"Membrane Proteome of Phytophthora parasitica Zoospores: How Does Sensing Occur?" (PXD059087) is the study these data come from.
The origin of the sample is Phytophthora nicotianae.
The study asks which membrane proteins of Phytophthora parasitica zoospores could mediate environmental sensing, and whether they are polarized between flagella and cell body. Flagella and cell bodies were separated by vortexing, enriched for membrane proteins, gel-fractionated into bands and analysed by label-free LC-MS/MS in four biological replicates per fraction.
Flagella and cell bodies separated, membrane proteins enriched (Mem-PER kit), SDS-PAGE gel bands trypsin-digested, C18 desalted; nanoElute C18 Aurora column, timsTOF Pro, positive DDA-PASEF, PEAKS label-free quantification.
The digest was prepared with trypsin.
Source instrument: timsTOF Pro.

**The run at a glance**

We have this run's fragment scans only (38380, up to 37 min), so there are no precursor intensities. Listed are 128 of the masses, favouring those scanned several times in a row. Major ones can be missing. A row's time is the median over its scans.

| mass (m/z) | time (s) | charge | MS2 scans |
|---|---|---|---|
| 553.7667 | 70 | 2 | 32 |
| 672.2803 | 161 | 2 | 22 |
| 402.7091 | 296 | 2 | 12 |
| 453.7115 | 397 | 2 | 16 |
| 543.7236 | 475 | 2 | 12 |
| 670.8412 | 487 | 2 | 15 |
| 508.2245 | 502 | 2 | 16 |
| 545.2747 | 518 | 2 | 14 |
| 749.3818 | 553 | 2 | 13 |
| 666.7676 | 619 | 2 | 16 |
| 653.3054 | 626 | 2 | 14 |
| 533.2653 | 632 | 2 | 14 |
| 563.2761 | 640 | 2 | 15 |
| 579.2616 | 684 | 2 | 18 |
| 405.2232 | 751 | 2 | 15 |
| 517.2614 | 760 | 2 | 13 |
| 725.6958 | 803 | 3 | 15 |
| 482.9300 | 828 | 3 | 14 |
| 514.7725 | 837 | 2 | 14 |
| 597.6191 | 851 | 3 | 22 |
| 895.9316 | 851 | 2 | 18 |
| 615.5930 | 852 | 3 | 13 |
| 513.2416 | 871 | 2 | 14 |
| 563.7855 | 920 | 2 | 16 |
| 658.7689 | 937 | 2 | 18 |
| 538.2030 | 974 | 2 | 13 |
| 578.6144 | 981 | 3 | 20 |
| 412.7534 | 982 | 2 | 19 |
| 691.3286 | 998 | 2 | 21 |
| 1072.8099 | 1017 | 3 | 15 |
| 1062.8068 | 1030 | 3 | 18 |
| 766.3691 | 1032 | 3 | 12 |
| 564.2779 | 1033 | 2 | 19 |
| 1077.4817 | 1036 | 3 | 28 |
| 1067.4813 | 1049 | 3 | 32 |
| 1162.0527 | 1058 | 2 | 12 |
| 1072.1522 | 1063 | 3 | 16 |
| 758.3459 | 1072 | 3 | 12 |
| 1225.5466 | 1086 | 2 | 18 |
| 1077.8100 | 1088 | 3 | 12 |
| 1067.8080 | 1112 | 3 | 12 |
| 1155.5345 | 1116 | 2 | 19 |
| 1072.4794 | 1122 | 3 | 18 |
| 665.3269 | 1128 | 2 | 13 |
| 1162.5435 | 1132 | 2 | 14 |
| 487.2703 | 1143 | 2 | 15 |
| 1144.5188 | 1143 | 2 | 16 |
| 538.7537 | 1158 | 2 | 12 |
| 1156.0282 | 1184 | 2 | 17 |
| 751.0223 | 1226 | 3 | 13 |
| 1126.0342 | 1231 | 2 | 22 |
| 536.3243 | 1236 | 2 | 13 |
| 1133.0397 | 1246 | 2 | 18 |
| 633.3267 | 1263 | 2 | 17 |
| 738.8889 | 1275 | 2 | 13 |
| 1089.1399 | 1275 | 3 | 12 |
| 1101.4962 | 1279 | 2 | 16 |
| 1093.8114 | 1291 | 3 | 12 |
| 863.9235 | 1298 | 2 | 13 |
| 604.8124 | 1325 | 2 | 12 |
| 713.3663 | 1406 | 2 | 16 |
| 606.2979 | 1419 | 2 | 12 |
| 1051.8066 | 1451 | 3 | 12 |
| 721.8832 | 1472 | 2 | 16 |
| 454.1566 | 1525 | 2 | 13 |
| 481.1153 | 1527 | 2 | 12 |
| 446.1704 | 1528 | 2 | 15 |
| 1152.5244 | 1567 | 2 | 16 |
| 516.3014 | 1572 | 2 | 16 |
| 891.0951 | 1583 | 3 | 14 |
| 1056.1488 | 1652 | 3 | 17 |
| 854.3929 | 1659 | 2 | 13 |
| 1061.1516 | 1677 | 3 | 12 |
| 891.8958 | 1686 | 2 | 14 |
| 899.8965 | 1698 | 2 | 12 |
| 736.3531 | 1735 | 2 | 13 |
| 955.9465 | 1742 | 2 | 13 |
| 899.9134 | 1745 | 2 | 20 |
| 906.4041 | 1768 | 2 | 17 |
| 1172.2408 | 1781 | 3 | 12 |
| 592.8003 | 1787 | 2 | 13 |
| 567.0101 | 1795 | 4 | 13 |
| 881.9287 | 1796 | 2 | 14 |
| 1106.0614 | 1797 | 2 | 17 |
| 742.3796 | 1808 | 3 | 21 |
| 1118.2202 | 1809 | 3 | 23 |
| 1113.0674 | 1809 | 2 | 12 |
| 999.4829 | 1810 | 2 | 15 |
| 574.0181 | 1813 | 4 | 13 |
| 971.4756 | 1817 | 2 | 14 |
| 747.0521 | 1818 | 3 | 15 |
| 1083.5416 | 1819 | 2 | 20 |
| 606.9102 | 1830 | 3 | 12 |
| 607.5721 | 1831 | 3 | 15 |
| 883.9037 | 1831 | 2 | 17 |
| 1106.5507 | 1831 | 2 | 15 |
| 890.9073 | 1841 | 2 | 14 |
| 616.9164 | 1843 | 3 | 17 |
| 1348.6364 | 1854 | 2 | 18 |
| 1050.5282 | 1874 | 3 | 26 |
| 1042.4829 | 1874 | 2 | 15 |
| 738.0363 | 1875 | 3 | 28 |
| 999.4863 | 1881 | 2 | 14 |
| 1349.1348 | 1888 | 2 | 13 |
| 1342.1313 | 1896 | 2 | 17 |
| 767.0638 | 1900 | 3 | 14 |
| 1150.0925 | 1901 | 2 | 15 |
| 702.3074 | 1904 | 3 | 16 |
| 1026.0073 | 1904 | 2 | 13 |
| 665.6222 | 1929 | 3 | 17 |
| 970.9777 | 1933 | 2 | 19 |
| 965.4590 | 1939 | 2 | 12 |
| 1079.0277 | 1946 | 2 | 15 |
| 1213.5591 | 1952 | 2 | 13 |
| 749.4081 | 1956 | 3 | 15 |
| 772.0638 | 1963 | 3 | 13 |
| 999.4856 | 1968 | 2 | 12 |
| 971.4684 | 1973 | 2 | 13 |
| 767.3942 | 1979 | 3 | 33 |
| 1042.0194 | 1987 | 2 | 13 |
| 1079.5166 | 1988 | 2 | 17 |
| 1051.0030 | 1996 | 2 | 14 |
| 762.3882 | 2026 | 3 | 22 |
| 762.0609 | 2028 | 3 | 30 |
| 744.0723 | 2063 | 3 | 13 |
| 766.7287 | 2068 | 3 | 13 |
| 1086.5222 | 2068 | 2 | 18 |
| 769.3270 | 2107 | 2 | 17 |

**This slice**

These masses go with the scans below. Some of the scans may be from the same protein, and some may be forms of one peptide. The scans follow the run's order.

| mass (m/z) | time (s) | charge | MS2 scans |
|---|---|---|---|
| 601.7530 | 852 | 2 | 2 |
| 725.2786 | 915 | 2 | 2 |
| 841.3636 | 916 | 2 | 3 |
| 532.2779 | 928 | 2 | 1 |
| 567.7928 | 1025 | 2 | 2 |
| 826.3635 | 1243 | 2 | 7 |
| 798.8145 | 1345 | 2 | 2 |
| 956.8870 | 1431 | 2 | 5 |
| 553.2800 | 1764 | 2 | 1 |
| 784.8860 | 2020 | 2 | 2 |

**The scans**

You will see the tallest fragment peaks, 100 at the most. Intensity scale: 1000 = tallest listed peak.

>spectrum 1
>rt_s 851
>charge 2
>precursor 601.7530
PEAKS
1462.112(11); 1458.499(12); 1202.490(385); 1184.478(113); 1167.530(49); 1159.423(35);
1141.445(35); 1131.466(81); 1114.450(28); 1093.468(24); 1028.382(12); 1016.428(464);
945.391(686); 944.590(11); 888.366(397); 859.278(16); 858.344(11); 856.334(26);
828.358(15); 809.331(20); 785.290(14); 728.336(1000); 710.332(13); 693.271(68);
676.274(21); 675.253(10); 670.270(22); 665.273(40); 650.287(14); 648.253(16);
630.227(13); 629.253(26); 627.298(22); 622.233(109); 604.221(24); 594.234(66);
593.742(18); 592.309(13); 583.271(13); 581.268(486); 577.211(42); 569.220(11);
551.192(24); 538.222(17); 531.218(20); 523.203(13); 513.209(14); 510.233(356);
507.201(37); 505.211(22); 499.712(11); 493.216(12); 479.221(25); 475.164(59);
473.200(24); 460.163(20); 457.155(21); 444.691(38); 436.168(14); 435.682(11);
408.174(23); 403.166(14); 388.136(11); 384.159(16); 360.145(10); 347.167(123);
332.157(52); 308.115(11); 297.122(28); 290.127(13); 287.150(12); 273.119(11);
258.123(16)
What each peak is: 347.17: y3 +GDR, 510.23: y4 +Y, 581.27: y5 +A, 728.34: y6 +F, 888.37: y7 +C(cam), 444.69: y7++, 945.39: y8 +G, 473.20: y8++, 1016.43: y9 +A, 1131.47: y10 +D, 475.16: b5, 622.23: b6 +F, 693.27: b7 +A, 856.33: b8 +Y, 1028.38: b10 +GD, 273.12: y2-NH3, 710.33: y6-H2O, 435.68: y7-H2O++, 436.17: y7-NH3++, 499.71: y9-H2O++, 297.12: b4-H2O, 457.16: b5-H2O, 604.22: b6-H2O, 675.25: b7-H2O, 594.23: a6, 665.27: a7, 1202.49: precursor
ID: ADAGC(cam)FAYGDR
Assignment confidence: confident
Not ruled out: -

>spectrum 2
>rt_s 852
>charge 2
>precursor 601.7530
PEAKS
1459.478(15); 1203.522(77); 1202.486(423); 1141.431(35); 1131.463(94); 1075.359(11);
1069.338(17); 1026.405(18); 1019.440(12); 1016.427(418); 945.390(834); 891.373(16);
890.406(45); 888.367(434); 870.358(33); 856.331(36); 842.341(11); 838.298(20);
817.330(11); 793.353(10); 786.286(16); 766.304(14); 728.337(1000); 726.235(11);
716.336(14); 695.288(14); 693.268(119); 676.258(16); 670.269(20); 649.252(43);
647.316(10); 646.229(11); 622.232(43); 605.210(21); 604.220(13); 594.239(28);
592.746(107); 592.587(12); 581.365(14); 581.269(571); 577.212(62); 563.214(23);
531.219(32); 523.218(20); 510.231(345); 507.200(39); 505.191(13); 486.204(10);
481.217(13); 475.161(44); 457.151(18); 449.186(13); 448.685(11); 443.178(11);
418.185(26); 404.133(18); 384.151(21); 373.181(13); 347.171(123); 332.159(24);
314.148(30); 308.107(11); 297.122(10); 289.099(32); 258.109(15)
The same precursor as scan 1 and at about the same time. The peaks in common include that scan's y3, y4, y5, y6, y7, y8, y9 and y10.
What each peak is: 347.17: y3 +GDR, 510.23: y4 +Y, 581.27: y5 +A, 728.34: y6 +F, 888.37: y7 +C(cam), 945.39: y8 +G, 1016.43: y9 +A, 1131.46: y10 +D, 258.11: b3 +ADA, 475.16: b5 +GC(cam), 622.23: b6 +F, 693.27: b7 +A, 856.33: b8 +Y, 870.36: y7-H2O, 297.12: b4-H2O, 457.15: b5-H2O, 604.22: b6-H2O, 594.24: a6, 592.75: precursor-H2O++, 1202.49: precursor, 289.10: int AGC(cam), 308.11: int C(cam)F
ID: ADAGC(cam)FAYGDR
Assignment confidence: confident
Not ruled out: -

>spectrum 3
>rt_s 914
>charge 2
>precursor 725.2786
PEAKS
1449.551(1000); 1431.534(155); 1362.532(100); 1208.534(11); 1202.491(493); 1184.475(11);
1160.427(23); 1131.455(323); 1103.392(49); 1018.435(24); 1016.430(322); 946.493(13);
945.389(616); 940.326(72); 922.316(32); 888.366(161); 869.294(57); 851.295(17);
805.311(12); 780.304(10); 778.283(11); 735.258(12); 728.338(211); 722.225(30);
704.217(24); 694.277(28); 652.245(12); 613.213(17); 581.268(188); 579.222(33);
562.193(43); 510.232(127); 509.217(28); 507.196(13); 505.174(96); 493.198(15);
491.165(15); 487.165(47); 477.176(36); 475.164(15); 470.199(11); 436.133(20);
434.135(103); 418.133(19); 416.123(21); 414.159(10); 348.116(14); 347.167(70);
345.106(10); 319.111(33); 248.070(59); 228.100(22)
Relative to scan 1, this peptide measures about 247.05 Da heavier. Shared peaks include that scan's y3, y4, y5, y6, y7, y8, y9 and y10. Moved by the same mass: that scan's b5 to 722.23 (b7 here), b6 to 869.29 (b8 here), b7 to 940.33 (b9 here), b8 to 1103.39 (b10 here).
What each peak is: 347.17: y3 +GDR, 510.23: y4 +Y, 581.27: y5 +A, 728.34: y6 +F, 888.37: y7 +C(cam), 945.39: y8 +G, 1016.43: y9 +A, 1131.46: y10 +D, 1202.49: y11 +A, 1362.53: y12 +C(cam), 248.07: b2 +SC(cam), 319.11: b3 +A, 434.14: b4 +D, 505.17: b5 +A, 562.19: b6 +G, 722.23: b7 +C(cam), 869.29: b8 +F, 940.33: b9 +A, 1103.39: b10 +Y, 1160.43: b11 +G, 493.20: y4-NH3, 1184.48: y11-H2O, 416.12: b4-H2O, 487.17: b5-H2O, 704.22: b7-H2O, 922.32: b9-H2O, 477.18: a5, 1449.55: precursor
ID: SC(cam)ADAGC(cam)FAYGDR
Assignment confidence: confident
Not ruled out: -

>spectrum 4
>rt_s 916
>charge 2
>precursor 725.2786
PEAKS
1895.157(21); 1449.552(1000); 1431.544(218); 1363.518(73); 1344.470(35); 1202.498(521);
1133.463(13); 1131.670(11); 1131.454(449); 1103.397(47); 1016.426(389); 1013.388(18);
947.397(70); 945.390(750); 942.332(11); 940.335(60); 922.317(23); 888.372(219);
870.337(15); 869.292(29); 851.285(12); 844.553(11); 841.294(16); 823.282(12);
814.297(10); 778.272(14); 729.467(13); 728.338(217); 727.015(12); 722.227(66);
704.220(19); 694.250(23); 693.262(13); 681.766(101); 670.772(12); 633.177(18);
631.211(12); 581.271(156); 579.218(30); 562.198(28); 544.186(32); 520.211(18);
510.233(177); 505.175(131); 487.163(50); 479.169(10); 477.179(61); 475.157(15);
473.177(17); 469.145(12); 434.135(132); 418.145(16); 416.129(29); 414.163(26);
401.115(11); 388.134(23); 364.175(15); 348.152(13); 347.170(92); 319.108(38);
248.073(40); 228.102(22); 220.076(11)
Same precursor as scan 3 and at about the same time. Shared peaks include that scan's y4, y5, y6, y7, y8, y9, y10 and y11.
What each peak is: 347.17: y3 +GDR, 510.23: y4 +Y, 581.27: y5 +A, 728.34: y6 +F, 888.37: y7 +C(cam), 945.39: y8 +G, 1016.43: y9 +A, 1131.45: y10 +D, 1202.50: y11 +A, 681.77: y12++ +C(cam), 248.07: b2 +SC(cam), 319.11: b3 +A, 434.14: b4 +D, 505.18: b5 +A, 562.20: b6 +G, 722.23: b7 +C(cam), 869.29: b8 +F, 940.34: b9 +A, 1103.40: b10 +Y, 416.13: b4-H2O, 487.16: b5-H2O, 544.19: b6-H2O, 704.22: b7-H2O, 851.29: b8-H2O, 922.32: b9-H2O, 220.08: a2, 477.18: a5, 1449.55: precursor
ID: SC(cam)ADAGC(cam)FAYGDR
Assignment confidence: confident
Not ruled out: -

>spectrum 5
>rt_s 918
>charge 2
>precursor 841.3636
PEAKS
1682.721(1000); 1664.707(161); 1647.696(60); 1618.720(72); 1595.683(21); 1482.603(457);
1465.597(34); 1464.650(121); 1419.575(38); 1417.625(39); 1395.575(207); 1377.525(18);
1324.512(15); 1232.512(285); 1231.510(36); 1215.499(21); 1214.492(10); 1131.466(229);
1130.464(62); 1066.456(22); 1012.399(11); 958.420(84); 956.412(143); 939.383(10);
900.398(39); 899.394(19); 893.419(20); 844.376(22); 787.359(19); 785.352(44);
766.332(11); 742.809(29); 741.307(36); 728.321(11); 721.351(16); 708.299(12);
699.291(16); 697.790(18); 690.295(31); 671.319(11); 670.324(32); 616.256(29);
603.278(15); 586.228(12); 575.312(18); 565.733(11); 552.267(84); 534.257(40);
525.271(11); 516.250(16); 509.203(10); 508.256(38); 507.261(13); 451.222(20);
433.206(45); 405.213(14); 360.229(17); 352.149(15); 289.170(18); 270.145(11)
What each peak is: 360.23: y4, 507.26: y5 +M(ox), 670.32: y6 +Y, 785.35: y7 +D, 899.39: y8 +N, 956.41: y9 +G, 1130.46: y10 +C(pam), 565.73: y10++, 1231.51: y11 +T, 616.26: y11++, 697.79: y12++ +Y, 741.31: y13++ +S, 451.22: b4, 552.27: b5 +T, 1012.40: b9, 721.35: y7-CH4SO, 939.38: y9-NH3, 1214.49: y11-NH3, 270.15: b3-H2O, 433.21: b4-H2O, 534.26: b5-H2O, 708.30: b6-H2O
ID: SISYTC(pam)GNDYM(ox)AAAK
Assignment confidence: probable
Not ruled out: -

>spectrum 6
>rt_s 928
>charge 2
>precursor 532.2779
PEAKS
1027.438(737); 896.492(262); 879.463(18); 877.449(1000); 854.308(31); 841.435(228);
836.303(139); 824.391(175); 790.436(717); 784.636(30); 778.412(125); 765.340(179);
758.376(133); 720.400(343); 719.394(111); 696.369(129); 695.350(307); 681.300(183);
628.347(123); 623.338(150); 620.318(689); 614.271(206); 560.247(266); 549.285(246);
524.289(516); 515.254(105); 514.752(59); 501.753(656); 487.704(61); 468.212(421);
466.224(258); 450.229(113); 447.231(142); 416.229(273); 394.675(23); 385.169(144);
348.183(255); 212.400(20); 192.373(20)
What each peak is: 549.29: y5, 620.32: y6 +A, 719.39: y7 +V, 790.44: y8 +A, 877.45: y9 +S, 515.25: b5
ID: WSAVAVSESK
Assignment confidence: confident
Not ruled out: -

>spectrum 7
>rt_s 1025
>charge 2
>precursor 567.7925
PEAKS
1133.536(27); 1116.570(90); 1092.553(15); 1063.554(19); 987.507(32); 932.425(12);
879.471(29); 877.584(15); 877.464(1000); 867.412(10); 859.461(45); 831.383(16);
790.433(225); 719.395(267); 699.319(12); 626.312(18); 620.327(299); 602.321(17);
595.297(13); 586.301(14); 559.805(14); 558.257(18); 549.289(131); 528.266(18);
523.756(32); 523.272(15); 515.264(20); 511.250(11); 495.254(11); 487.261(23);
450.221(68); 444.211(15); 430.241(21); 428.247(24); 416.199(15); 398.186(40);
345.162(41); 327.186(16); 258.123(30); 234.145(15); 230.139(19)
Against scan 6, this peptide measures about 71.03 Da heavier. Recurring here: scan 6's y5, y6, y7, y8 and y9.
What each peak is: 234.15: y2 +SK, 450.22: y4 +SE, 549.29: y5 +V, 620.33: y6 +A, 719.40: y7 +V, 790.43: y8 +A, 877.46: y9 +S, 1063.55: y10 +W, 258.12: b2 +AW, 416.20: b4 +SA, 515.26: b5 +V, 586.30: b6 +A, 602.32: y6-H2O, 859.46: y9-H2O, 523.27: y10-H2O++, 398.19: b4-H2O
ID: AWSAVAVSESK
Assignment confidence: confident
Not ruled out: -

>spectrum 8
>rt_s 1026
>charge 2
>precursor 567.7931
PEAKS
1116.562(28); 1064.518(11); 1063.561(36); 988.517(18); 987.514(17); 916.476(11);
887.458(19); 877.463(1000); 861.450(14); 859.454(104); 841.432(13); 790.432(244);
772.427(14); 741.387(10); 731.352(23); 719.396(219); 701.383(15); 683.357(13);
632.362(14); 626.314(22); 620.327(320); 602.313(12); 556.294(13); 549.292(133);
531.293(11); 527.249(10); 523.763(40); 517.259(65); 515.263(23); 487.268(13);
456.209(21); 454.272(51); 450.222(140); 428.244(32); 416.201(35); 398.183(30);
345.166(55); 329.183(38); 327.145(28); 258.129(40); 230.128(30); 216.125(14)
Same precursor as scan 7 and at about the same time. Shared peaks include that scan's b5, y4, y5, y6, y7, y8 and y9.
What each peak is: 450.22: y4, 549.29: y5 +V, 620.33: y6 +A, 719.40: y7 +V, 790.43: y8 +A, 877.46: y9 +S, 515.26: b5, 602.31: y6-H2O, 701.38: y7-H2O, 772.43: y8-H2O, 859.45: y9-H2O, 523.76: y10-NH3++, 327.15: b3-H2O, 398.18: b4-H2O, 230.13: a2, 487.27: a5, 329.18: int SAVA
ID: AWSAVAVSESK
Assignment confidence: confident
Not ruled out: -

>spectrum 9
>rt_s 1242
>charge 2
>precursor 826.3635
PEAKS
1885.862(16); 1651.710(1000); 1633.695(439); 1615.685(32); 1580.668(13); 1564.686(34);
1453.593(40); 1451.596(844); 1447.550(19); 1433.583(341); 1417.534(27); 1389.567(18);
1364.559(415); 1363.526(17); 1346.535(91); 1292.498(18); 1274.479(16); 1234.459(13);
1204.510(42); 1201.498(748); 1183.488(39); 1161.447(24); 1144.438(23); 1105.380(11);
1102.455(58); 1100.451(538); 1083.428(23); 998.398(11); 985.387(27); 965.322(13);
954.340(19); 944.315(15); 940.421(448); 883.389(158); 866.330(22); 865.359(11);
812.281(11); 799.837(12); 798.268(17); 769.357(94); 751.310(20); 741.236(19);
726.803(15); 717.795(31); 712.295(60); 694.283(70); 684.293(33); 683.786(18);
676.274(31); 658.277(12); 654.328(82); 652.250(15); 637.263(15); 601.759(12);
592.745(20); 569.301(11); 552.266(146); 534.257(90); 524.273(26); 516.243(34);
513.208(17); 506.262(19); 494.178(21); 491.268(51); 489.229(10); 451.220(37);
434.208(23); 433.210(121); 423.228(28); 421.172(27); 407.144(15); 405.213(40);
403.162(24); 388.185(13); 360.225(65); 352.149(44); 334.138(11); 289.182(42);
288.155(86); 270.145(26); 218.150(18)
Relative to scan 5, this peptide measures about 30.00 Da lighter. Recurring here: that scan's b4, b5 and y4. Shifted by that mass: scan 5's y10 to 1100.45, y11 to 1201.50.
What each peak is: 218.15: y2 +AK, 289.18: y3 +A, 360.23: y4 +A, 491.27: y5 +M, 654.33: y6 +Y, 769.36: y7 +D, 883.39: y8 +N, 940.42: y9 +G, 1100.45: y10 +C(cam), 1201.50: y11 +T, 1364.56: y12 +Y, 1451.60: y13 +S, 1564.69: y14 +I, 288.16: b3 +SIS, 451.22: b4 +Y, 552.27: b5 +T, 712.30: b6 +C(cam), 998.40: b9 +GND, 1161.45: b10 +Y, 1292.50: b11 +M, 1363.53: b12 +A, 1083.43: y10-NH3, 1183.49: y11-H2O, 592.75: y11-NH3++, 1346.54: y12-H2O, 1433.58: y13-H2O, 717.80: y13-NH3++, 270.15: b3-H2O, 433.21: b4-H2O, 534.26: b5-H2O, 694.28: b6-H2O, 751.31: b7-H2O, 865.36: b8-H2O, 866.33: b8-NH3, 1144.44: b10-NH3, 1274.48: b11-H2O, 1417.53: b13-NH3, 524.27: a5, 1651.71: precursor, 334.14: int SYT-H2O, 352.15: int SYT
ID: SISYTC(cam)GNDYMAAAK
Assignment confidence: confident
Not ruled out: -

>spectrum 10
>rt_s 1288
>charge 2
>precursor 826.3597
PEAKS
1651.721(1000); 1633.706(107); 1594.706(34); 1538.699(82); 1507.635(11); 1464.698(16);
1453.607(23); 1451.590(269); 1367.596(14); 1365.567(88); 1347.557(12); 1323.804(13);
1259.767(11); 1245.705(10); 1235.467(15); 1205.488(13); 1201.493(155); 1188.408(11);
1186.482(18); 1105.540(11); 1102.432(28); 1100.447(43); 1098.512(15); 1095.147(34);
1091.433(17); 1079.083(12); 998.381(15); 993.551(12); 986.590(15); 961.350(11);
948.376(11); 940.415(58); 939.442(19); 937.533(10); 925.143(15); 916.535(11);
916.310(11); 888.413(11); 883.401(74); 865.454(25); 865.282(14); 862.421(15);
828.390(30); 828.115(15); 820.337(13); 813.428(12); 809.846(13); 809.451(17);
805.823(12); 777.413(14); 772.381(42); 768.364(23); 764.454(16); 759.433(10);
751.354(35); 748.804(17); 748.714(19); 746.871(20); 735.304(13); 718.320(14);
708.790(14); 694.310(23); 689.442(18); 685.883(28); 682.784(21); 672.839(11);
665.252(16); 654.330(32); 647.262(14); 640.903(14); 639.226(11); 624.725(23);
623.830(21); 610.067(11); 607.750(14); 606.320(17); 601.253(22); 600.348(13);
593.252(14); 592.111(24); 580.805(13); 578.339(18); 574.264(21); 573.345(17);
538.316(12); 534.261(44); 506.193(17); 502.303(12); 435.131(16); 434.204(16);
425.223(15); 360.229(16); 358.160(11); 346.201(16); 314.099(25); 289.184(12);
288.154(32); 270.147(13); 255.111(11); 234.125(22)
Same precursor as scan 9. Recurring here: scan 9's y3, y4, y6, y8, y9, y10, y11 and y13.
What each peak is: 289.18: y3 +AAK, 360.23: y4 +A, 654.33: y6 +YM, 883.40: y8 +ND, 940.42: y9 +G, 1100.45: y10 +C(cam), 1201.49: y11 +T, 601.25: y11++, 682.78: y12++ +Y, 1451.59: y13 +S, 288.15: b3 +SIS, 998.38: b9, 751.35: y7-H2O, 270.15: b3-H2O, 534.26: b5-H2O
ID: SISYTC(cam)GNDYMAAAK
Assignment confidence: confident
Not ruled out: -

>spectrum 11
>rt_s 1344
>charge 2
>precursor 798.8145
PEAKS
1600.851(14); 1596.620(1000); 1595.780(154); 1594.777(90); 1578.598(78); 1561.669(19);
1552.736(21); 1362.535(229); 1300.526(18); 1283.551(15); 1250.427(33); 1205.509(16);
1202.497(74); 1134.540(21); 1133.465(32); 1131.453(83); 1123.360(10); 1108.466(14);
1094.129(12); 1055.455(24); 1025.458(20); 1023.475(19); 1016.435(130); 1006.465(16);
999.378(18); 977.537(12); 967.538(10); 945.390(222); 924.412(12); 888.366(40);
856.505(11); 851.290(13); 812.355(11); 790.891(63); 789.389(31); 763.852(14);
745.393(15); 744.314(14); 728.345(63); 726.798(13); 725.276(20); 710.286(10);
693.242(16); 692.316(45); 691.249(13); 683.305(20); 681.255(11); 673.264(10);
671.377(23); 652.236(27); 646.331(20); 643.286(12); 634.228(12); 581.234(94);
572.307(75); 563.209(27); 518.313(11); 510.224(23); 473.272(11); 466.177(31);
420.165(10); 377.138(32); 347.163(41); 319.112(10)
Against scan 3, the neutral mass is about 147.07 Da heavier. The peaks in common include that scan's y4, y6, y7, y8, y9, y10, y11 and y12. Shifted by that mass: scan 3's b3 to 466.18 (b4 here), b5 to 652.24 (b6 here).
What each peak is: 347.16: y3 +GDR, 510.22: y4 +Y, 728.35: y6 +FA, 888.37: y7 +C(cam), 945.39: y8 +G, 1016.44: y9 +A, 1131.45: y10 +D, 1202.50: y11 +A, 1362.54: y12 +C(cam), 725.28: y13++ +S, 466.18: b4, 652.24: b6 +DA, 634.23: b6-H2O, 691.25: b7-H2O, 851.29: b8-H2O, 1596.62: precursor
ID: FSC(cam)ADAGC(cam)FAYGDR
Assignment confidence: confident
Not ruled out: -

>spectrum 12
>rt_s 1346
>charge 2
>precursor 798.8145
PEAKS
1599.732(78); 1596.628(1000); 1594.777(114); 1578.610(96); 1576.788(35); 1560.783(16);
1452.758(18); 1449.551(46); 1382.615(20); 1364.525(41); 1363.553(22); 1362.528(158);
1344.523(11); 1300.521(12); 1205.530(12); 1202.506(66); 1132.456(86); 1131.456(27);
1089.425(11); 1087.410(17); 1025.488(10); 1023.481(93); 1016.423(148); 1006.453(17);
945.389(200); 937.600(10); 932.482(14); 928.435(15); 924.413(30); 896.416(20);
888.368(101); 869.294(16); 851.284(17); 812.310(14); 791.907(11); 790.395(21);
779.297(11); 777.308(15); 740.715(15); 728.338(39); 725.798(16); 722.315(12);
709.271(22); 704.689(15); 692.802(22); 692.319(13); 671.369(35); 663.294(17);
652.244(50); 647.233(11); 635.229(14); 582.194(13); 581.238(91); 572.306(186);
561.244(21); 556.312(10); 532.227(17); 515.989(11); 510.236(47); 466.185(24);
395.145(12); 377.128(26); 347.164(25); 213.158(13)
Same precursor as scan 11 and at about the same time. Recurring here: that scan's y4, y6, y7, y8, y9, y10, y11 and y12.
What each peak is: 347.16: y3 +GDR, 510.24: y4 +Y, 728.34: y6 +FA, 888.37: y7 +C(cam), 945.39: y8 +G, 1016.42: y9 +A, 1131.46: y10 +D, 1202.51: y11 +A, 1362.53: y12 +C(cam), 1449.55: y13 +S, 395.15: b3 +FSC(cam), 652.24: b6 +ADA, 709.27: b7 +G, 869.29: b8 +C(cam), 1087.41: b10 +FA, 1344.52: y12-H2O, 377.13: b3-H2O, 851.28: b8-H2O, 1596.63: precursor
ID: FSC(cam)ADAGC(cam)FAYGDR
Assignment confidence: confident
Not ruled out: -

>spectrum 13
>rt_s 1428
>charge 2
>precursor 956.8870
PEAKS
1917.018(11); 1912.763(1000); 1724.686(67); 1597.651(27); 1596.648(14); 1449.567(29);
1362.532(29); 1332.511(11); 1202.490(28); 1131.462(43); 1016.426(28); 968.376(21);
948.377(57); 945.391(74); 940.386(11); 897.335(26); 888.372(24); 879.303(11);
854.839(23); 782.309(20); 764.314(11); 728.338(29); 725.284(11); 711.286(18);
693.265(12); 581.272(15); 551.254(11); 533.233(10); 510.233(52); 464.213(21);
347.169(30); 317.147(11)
Against scan 11, the neutral mass is about 316.14 Da heavier. Shared peaks include scan 11's y6, y7, y8, y9, y10, y11, y12 and y13++. Shifted by that mass: scan 11's b4 to 782.31 (b7 here), b6 to 968.38 (b9 here).
What each peak is: 347.17: y3 +GDR, 510.23: y4 +Y, 581.27: y5 +A, 728.34: y6 +F, 888.37: y7 +C(cam), 945.39: y8 +G, 1016.43: y9 +A, 1131.46: y10 +D, 1202.49: y11 +A, 1362.53: y12 +C(cam), 1449.57: y13 +S, 725.28: y13++, 1596.65: y14 +F, 1724.69: y15 +Q, 317.15: b3 +TSQ, 464.21: b4 +F, 551.25: b5 +S, 711.29: b6 +C(cam), 782.31: b7 +A, 897.34: b8 +D, 968.38: b9 +A, 1332.51: b12 +GC(cam)F, 533.23: b5-H2O, 693.27: b6-H2O, 764.31: b7-H2O, 940.39: a9, 948.38: precursor-NH3++, 1912.76: precursor
ID: TSQFSC(cam)ADAGC(cam)FAYGDR
Assignment confidence: confident
Not ruled out: -

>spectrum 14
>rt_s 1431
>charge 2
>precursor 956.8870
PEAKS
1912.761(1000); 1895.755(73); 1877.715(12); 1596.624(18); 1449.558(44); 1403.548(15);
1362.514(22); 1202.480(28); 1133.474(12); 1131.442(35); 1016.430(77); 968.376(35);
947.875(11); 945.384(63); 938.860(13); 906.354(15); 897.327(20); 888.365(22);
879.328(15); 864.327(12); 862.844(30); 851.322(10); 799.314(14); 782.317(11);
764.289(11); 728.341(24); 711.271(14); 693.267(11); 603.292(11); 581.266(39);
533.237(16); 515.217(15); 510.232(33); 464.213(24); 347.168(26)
Same precursor as scan 13 and at about the same time. Shared peaks include scan 13's y7, y8, y9, y10, y11, y12, y13 and y14.
What each peak is: 347.17: y3 +GDR, 510.23: y4 +Y, 581.27: y5 +A, 728.34: y6 +F, 888.37: y7 +C(cam), 945.38: y8 +G, 1016.43: y9 +A, 1131.44: y10 +D, 1202.48: y11 +A, 1362.51: y12 +C(cam), 1449.56: y13 +S, 1596.62: y14 +F, 862.84: y15++ +Q, 906.35: y16++ +S, 464.21: b4, 711.27: b6 +SC(cam), 782.32: b7 +A, 897.33: b8 +D, 968.38: b9 +A, 1403.55: b13, 533.24: b5-H2O, 693.27: b6-H2O, 764.29: b7-H2O, 879.33: b8-H2O, 947.88: precursor-H2O++, 1912.76: precursor
ID: TSQFSC(cam)ADAGC(cam)FAYGDR
Assignment confidence: confident
Not ruled out: -

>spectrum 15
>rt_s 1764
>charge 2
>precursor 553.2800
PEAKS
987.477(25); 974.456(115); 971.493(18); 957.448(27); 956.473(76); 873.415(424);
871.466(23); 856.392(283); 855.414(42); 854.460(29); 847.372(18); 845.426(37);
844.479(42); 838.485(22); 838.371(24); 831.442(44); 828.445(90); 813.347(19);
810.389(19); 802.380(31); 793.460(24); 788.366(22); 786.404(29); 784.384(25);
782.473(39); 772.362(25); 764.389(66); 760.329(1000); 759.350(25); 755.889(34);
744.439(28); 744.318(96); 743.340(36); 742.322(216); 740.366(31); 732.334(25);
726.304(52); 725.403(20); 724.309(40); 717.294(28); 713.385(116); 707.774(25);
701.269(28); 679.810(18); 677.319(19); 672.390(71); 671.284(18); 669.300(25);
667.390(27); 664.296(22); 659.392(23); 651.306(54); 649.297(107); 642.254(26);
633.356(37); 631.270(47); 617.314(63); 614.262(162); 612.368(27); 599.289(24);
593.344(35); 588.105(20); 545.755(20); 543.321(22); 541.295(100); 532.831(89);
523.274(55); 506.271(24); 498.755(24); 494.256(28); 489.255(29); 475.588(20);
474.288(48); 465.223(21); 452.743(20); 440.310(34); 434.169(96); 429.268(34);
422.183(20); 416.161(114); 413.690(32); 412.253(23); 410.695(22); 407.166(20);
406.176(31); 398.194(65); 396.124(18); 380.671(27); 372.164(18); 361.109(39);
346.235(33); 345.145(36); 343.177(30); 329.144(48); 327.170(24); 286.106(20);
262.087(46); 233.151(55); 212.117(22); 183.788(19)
What each peak is: 233.15: y2 +TL, 346.24: y3 +I, 474.29: y4 +Q, 672.39: y6 +PT, 844.48: y8 +TA, 262.09: b2 +TC(cam), 434.17: b4 +TA, 760.33: b7 +PTQ, 873.42: b8 +I, 974.46: b9 +T, 987.48: y9-NH3, 416.16: b4-H2O, 614.26: b6-H2O, 742.32: b7-H2O, 855.41: b8-H2O, 856.39: b8-NH3, 957.45: b9-NH3, 406.18: a4, 732.33: a7, 541.30: int PTQIT
ID: TC(cam)TAPTQITL
Assignment confidence: confident
Not ruled out: -

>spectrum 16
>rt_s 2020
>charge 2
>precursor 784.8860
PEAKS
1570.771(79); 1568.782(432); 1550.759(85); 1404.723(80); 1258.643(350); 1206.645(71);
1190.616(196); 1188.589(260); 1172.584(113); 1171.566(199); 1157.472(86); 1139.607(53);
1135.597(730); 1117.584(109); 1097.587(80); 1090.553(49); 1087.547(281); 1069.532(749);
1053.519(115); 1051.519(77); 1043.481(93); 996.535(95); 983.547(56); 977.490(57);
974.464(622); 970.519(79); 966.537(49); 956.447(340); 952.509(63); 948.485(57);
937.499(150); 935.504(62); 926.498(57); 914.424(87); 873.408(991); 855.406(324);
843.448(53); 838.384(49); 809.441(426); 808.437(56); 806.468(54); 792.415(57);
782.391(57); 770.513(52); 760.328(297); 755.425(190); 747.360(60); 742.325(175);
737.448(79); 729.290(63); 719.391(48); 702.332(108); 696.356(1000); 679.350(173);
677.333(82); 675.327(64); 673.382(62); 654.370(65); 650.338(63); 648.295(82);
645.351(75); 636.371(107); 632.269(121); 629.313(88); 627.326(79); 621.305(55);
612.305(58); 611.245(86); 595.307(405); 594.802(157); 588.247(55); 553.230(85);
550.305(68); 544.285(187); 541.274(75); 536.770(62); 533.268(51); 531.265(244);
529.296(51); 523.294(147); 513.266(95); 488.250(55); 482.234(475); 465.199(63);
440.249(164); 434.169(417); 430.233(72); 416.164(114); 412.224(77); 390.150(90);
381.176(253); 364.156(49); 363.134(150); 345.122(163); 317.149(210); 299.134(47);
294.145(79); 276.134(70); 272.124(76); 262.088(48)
Compared with scan 15, the neutral mass is about 463.21 Da heavier. Shared peaks include that scan's b2, b4, b7, b8 and b9. Shifted by that mass: scan 15's y2 to 696.36 (y6 here), y3 to 809.44 (y7 here), y4 to 937.50 (y8 here), y6 to 1135.60 (y10 here).
What each peak is: 294.15: y2 +QF, 381.18: y3 +S, 595.31: y5 +LT, 696.36: y6 +T, 809.44: y7 +I, 937.50: y8 +Q, 1135.60: y10 +PT, 1206.65: y11 +A, 262.09: b2 +TC(cam), 363.13: b3 +T, 434.17: b4 +A, 632.27: b6 +PT, 760.33: b7 +Q, 873.41: b8 +I, 974.46: b9 +T, 1087.55: b10 +L, 1188.59: b11 +T, 276.13: y2-H2O, 364.16: y3-NH3, 465.20: y4-NH3, 792.42: y7-NH3, 1117.58: y10-H2O, 345.12: b3-H2O, 416.16: b4-H2O, 742.33: b7-H2O, 855.41: b8-H2O, 956.45: b9-H2O, 1069.53: b10-H2O, 1171.57: b11-NH3, 430.23: int LTSQ, 440.25: int PTQI
ID: TC(cam)TAPTQITLTSQF
Assignment confidence: confident
Not ruled out: -

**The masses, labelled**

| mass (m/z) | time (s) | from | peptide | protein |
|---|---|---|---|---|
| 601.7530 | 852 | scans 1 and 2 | ADAGC(cam)FAYGDR | Uncharacterized protein (A0A0W8CW84) |
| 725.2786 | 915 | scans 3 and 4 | SC(cam)ADAGC(cam)FAYGDR | Uncharacterized protein (A0A0W8CW84) |
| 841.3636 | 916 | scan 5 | SISYTC(pam)GNDYM(ox)AAAK | Uncharacterized protein (A0A0W8CW84) |
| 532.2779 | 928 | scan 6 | WSAVAVSESK | Uncharacterized protein (A0A0W8CW84) |
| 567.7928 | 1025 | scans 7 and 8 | AWSAVAVSESK | Uncharacterized protein (A0A0W8CW84) |
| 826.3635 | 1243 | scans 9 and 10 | SISYTC(cam)GNDYMAAAK | Uncharacterized protein (A0A0W8CW84) |
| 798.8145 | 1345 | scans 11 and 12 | FSC(cam)ADAGC(cam)FAYGDR | Uncharacterized protein (A0A0W8CW84) |
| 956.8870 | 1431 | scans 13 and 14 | TSQFSC(cam)ADAGC(cam)FAYGDR | Uncharacterized protein (A0A0W8CW84) |
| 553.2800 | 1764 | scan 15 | TC(cam)TAPTQITL | Uncharacterized protein (A0A0W8CW84) |
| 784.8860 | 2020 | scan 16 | TC(cam)TAPTQITLTSQF | Uncharacterized protein (A0A0W8CW84) |

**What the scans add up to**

- Scans 1, 2, 3, 4, 5, 6, 7, 8, 9, 10, 11, 12, 13, 14, 15 and 16: 9 peptides of Uncharacterized protein (AM587_10004340, A0A0W8CW84). These scans cover residues 2791-2843 of its 3014 residues.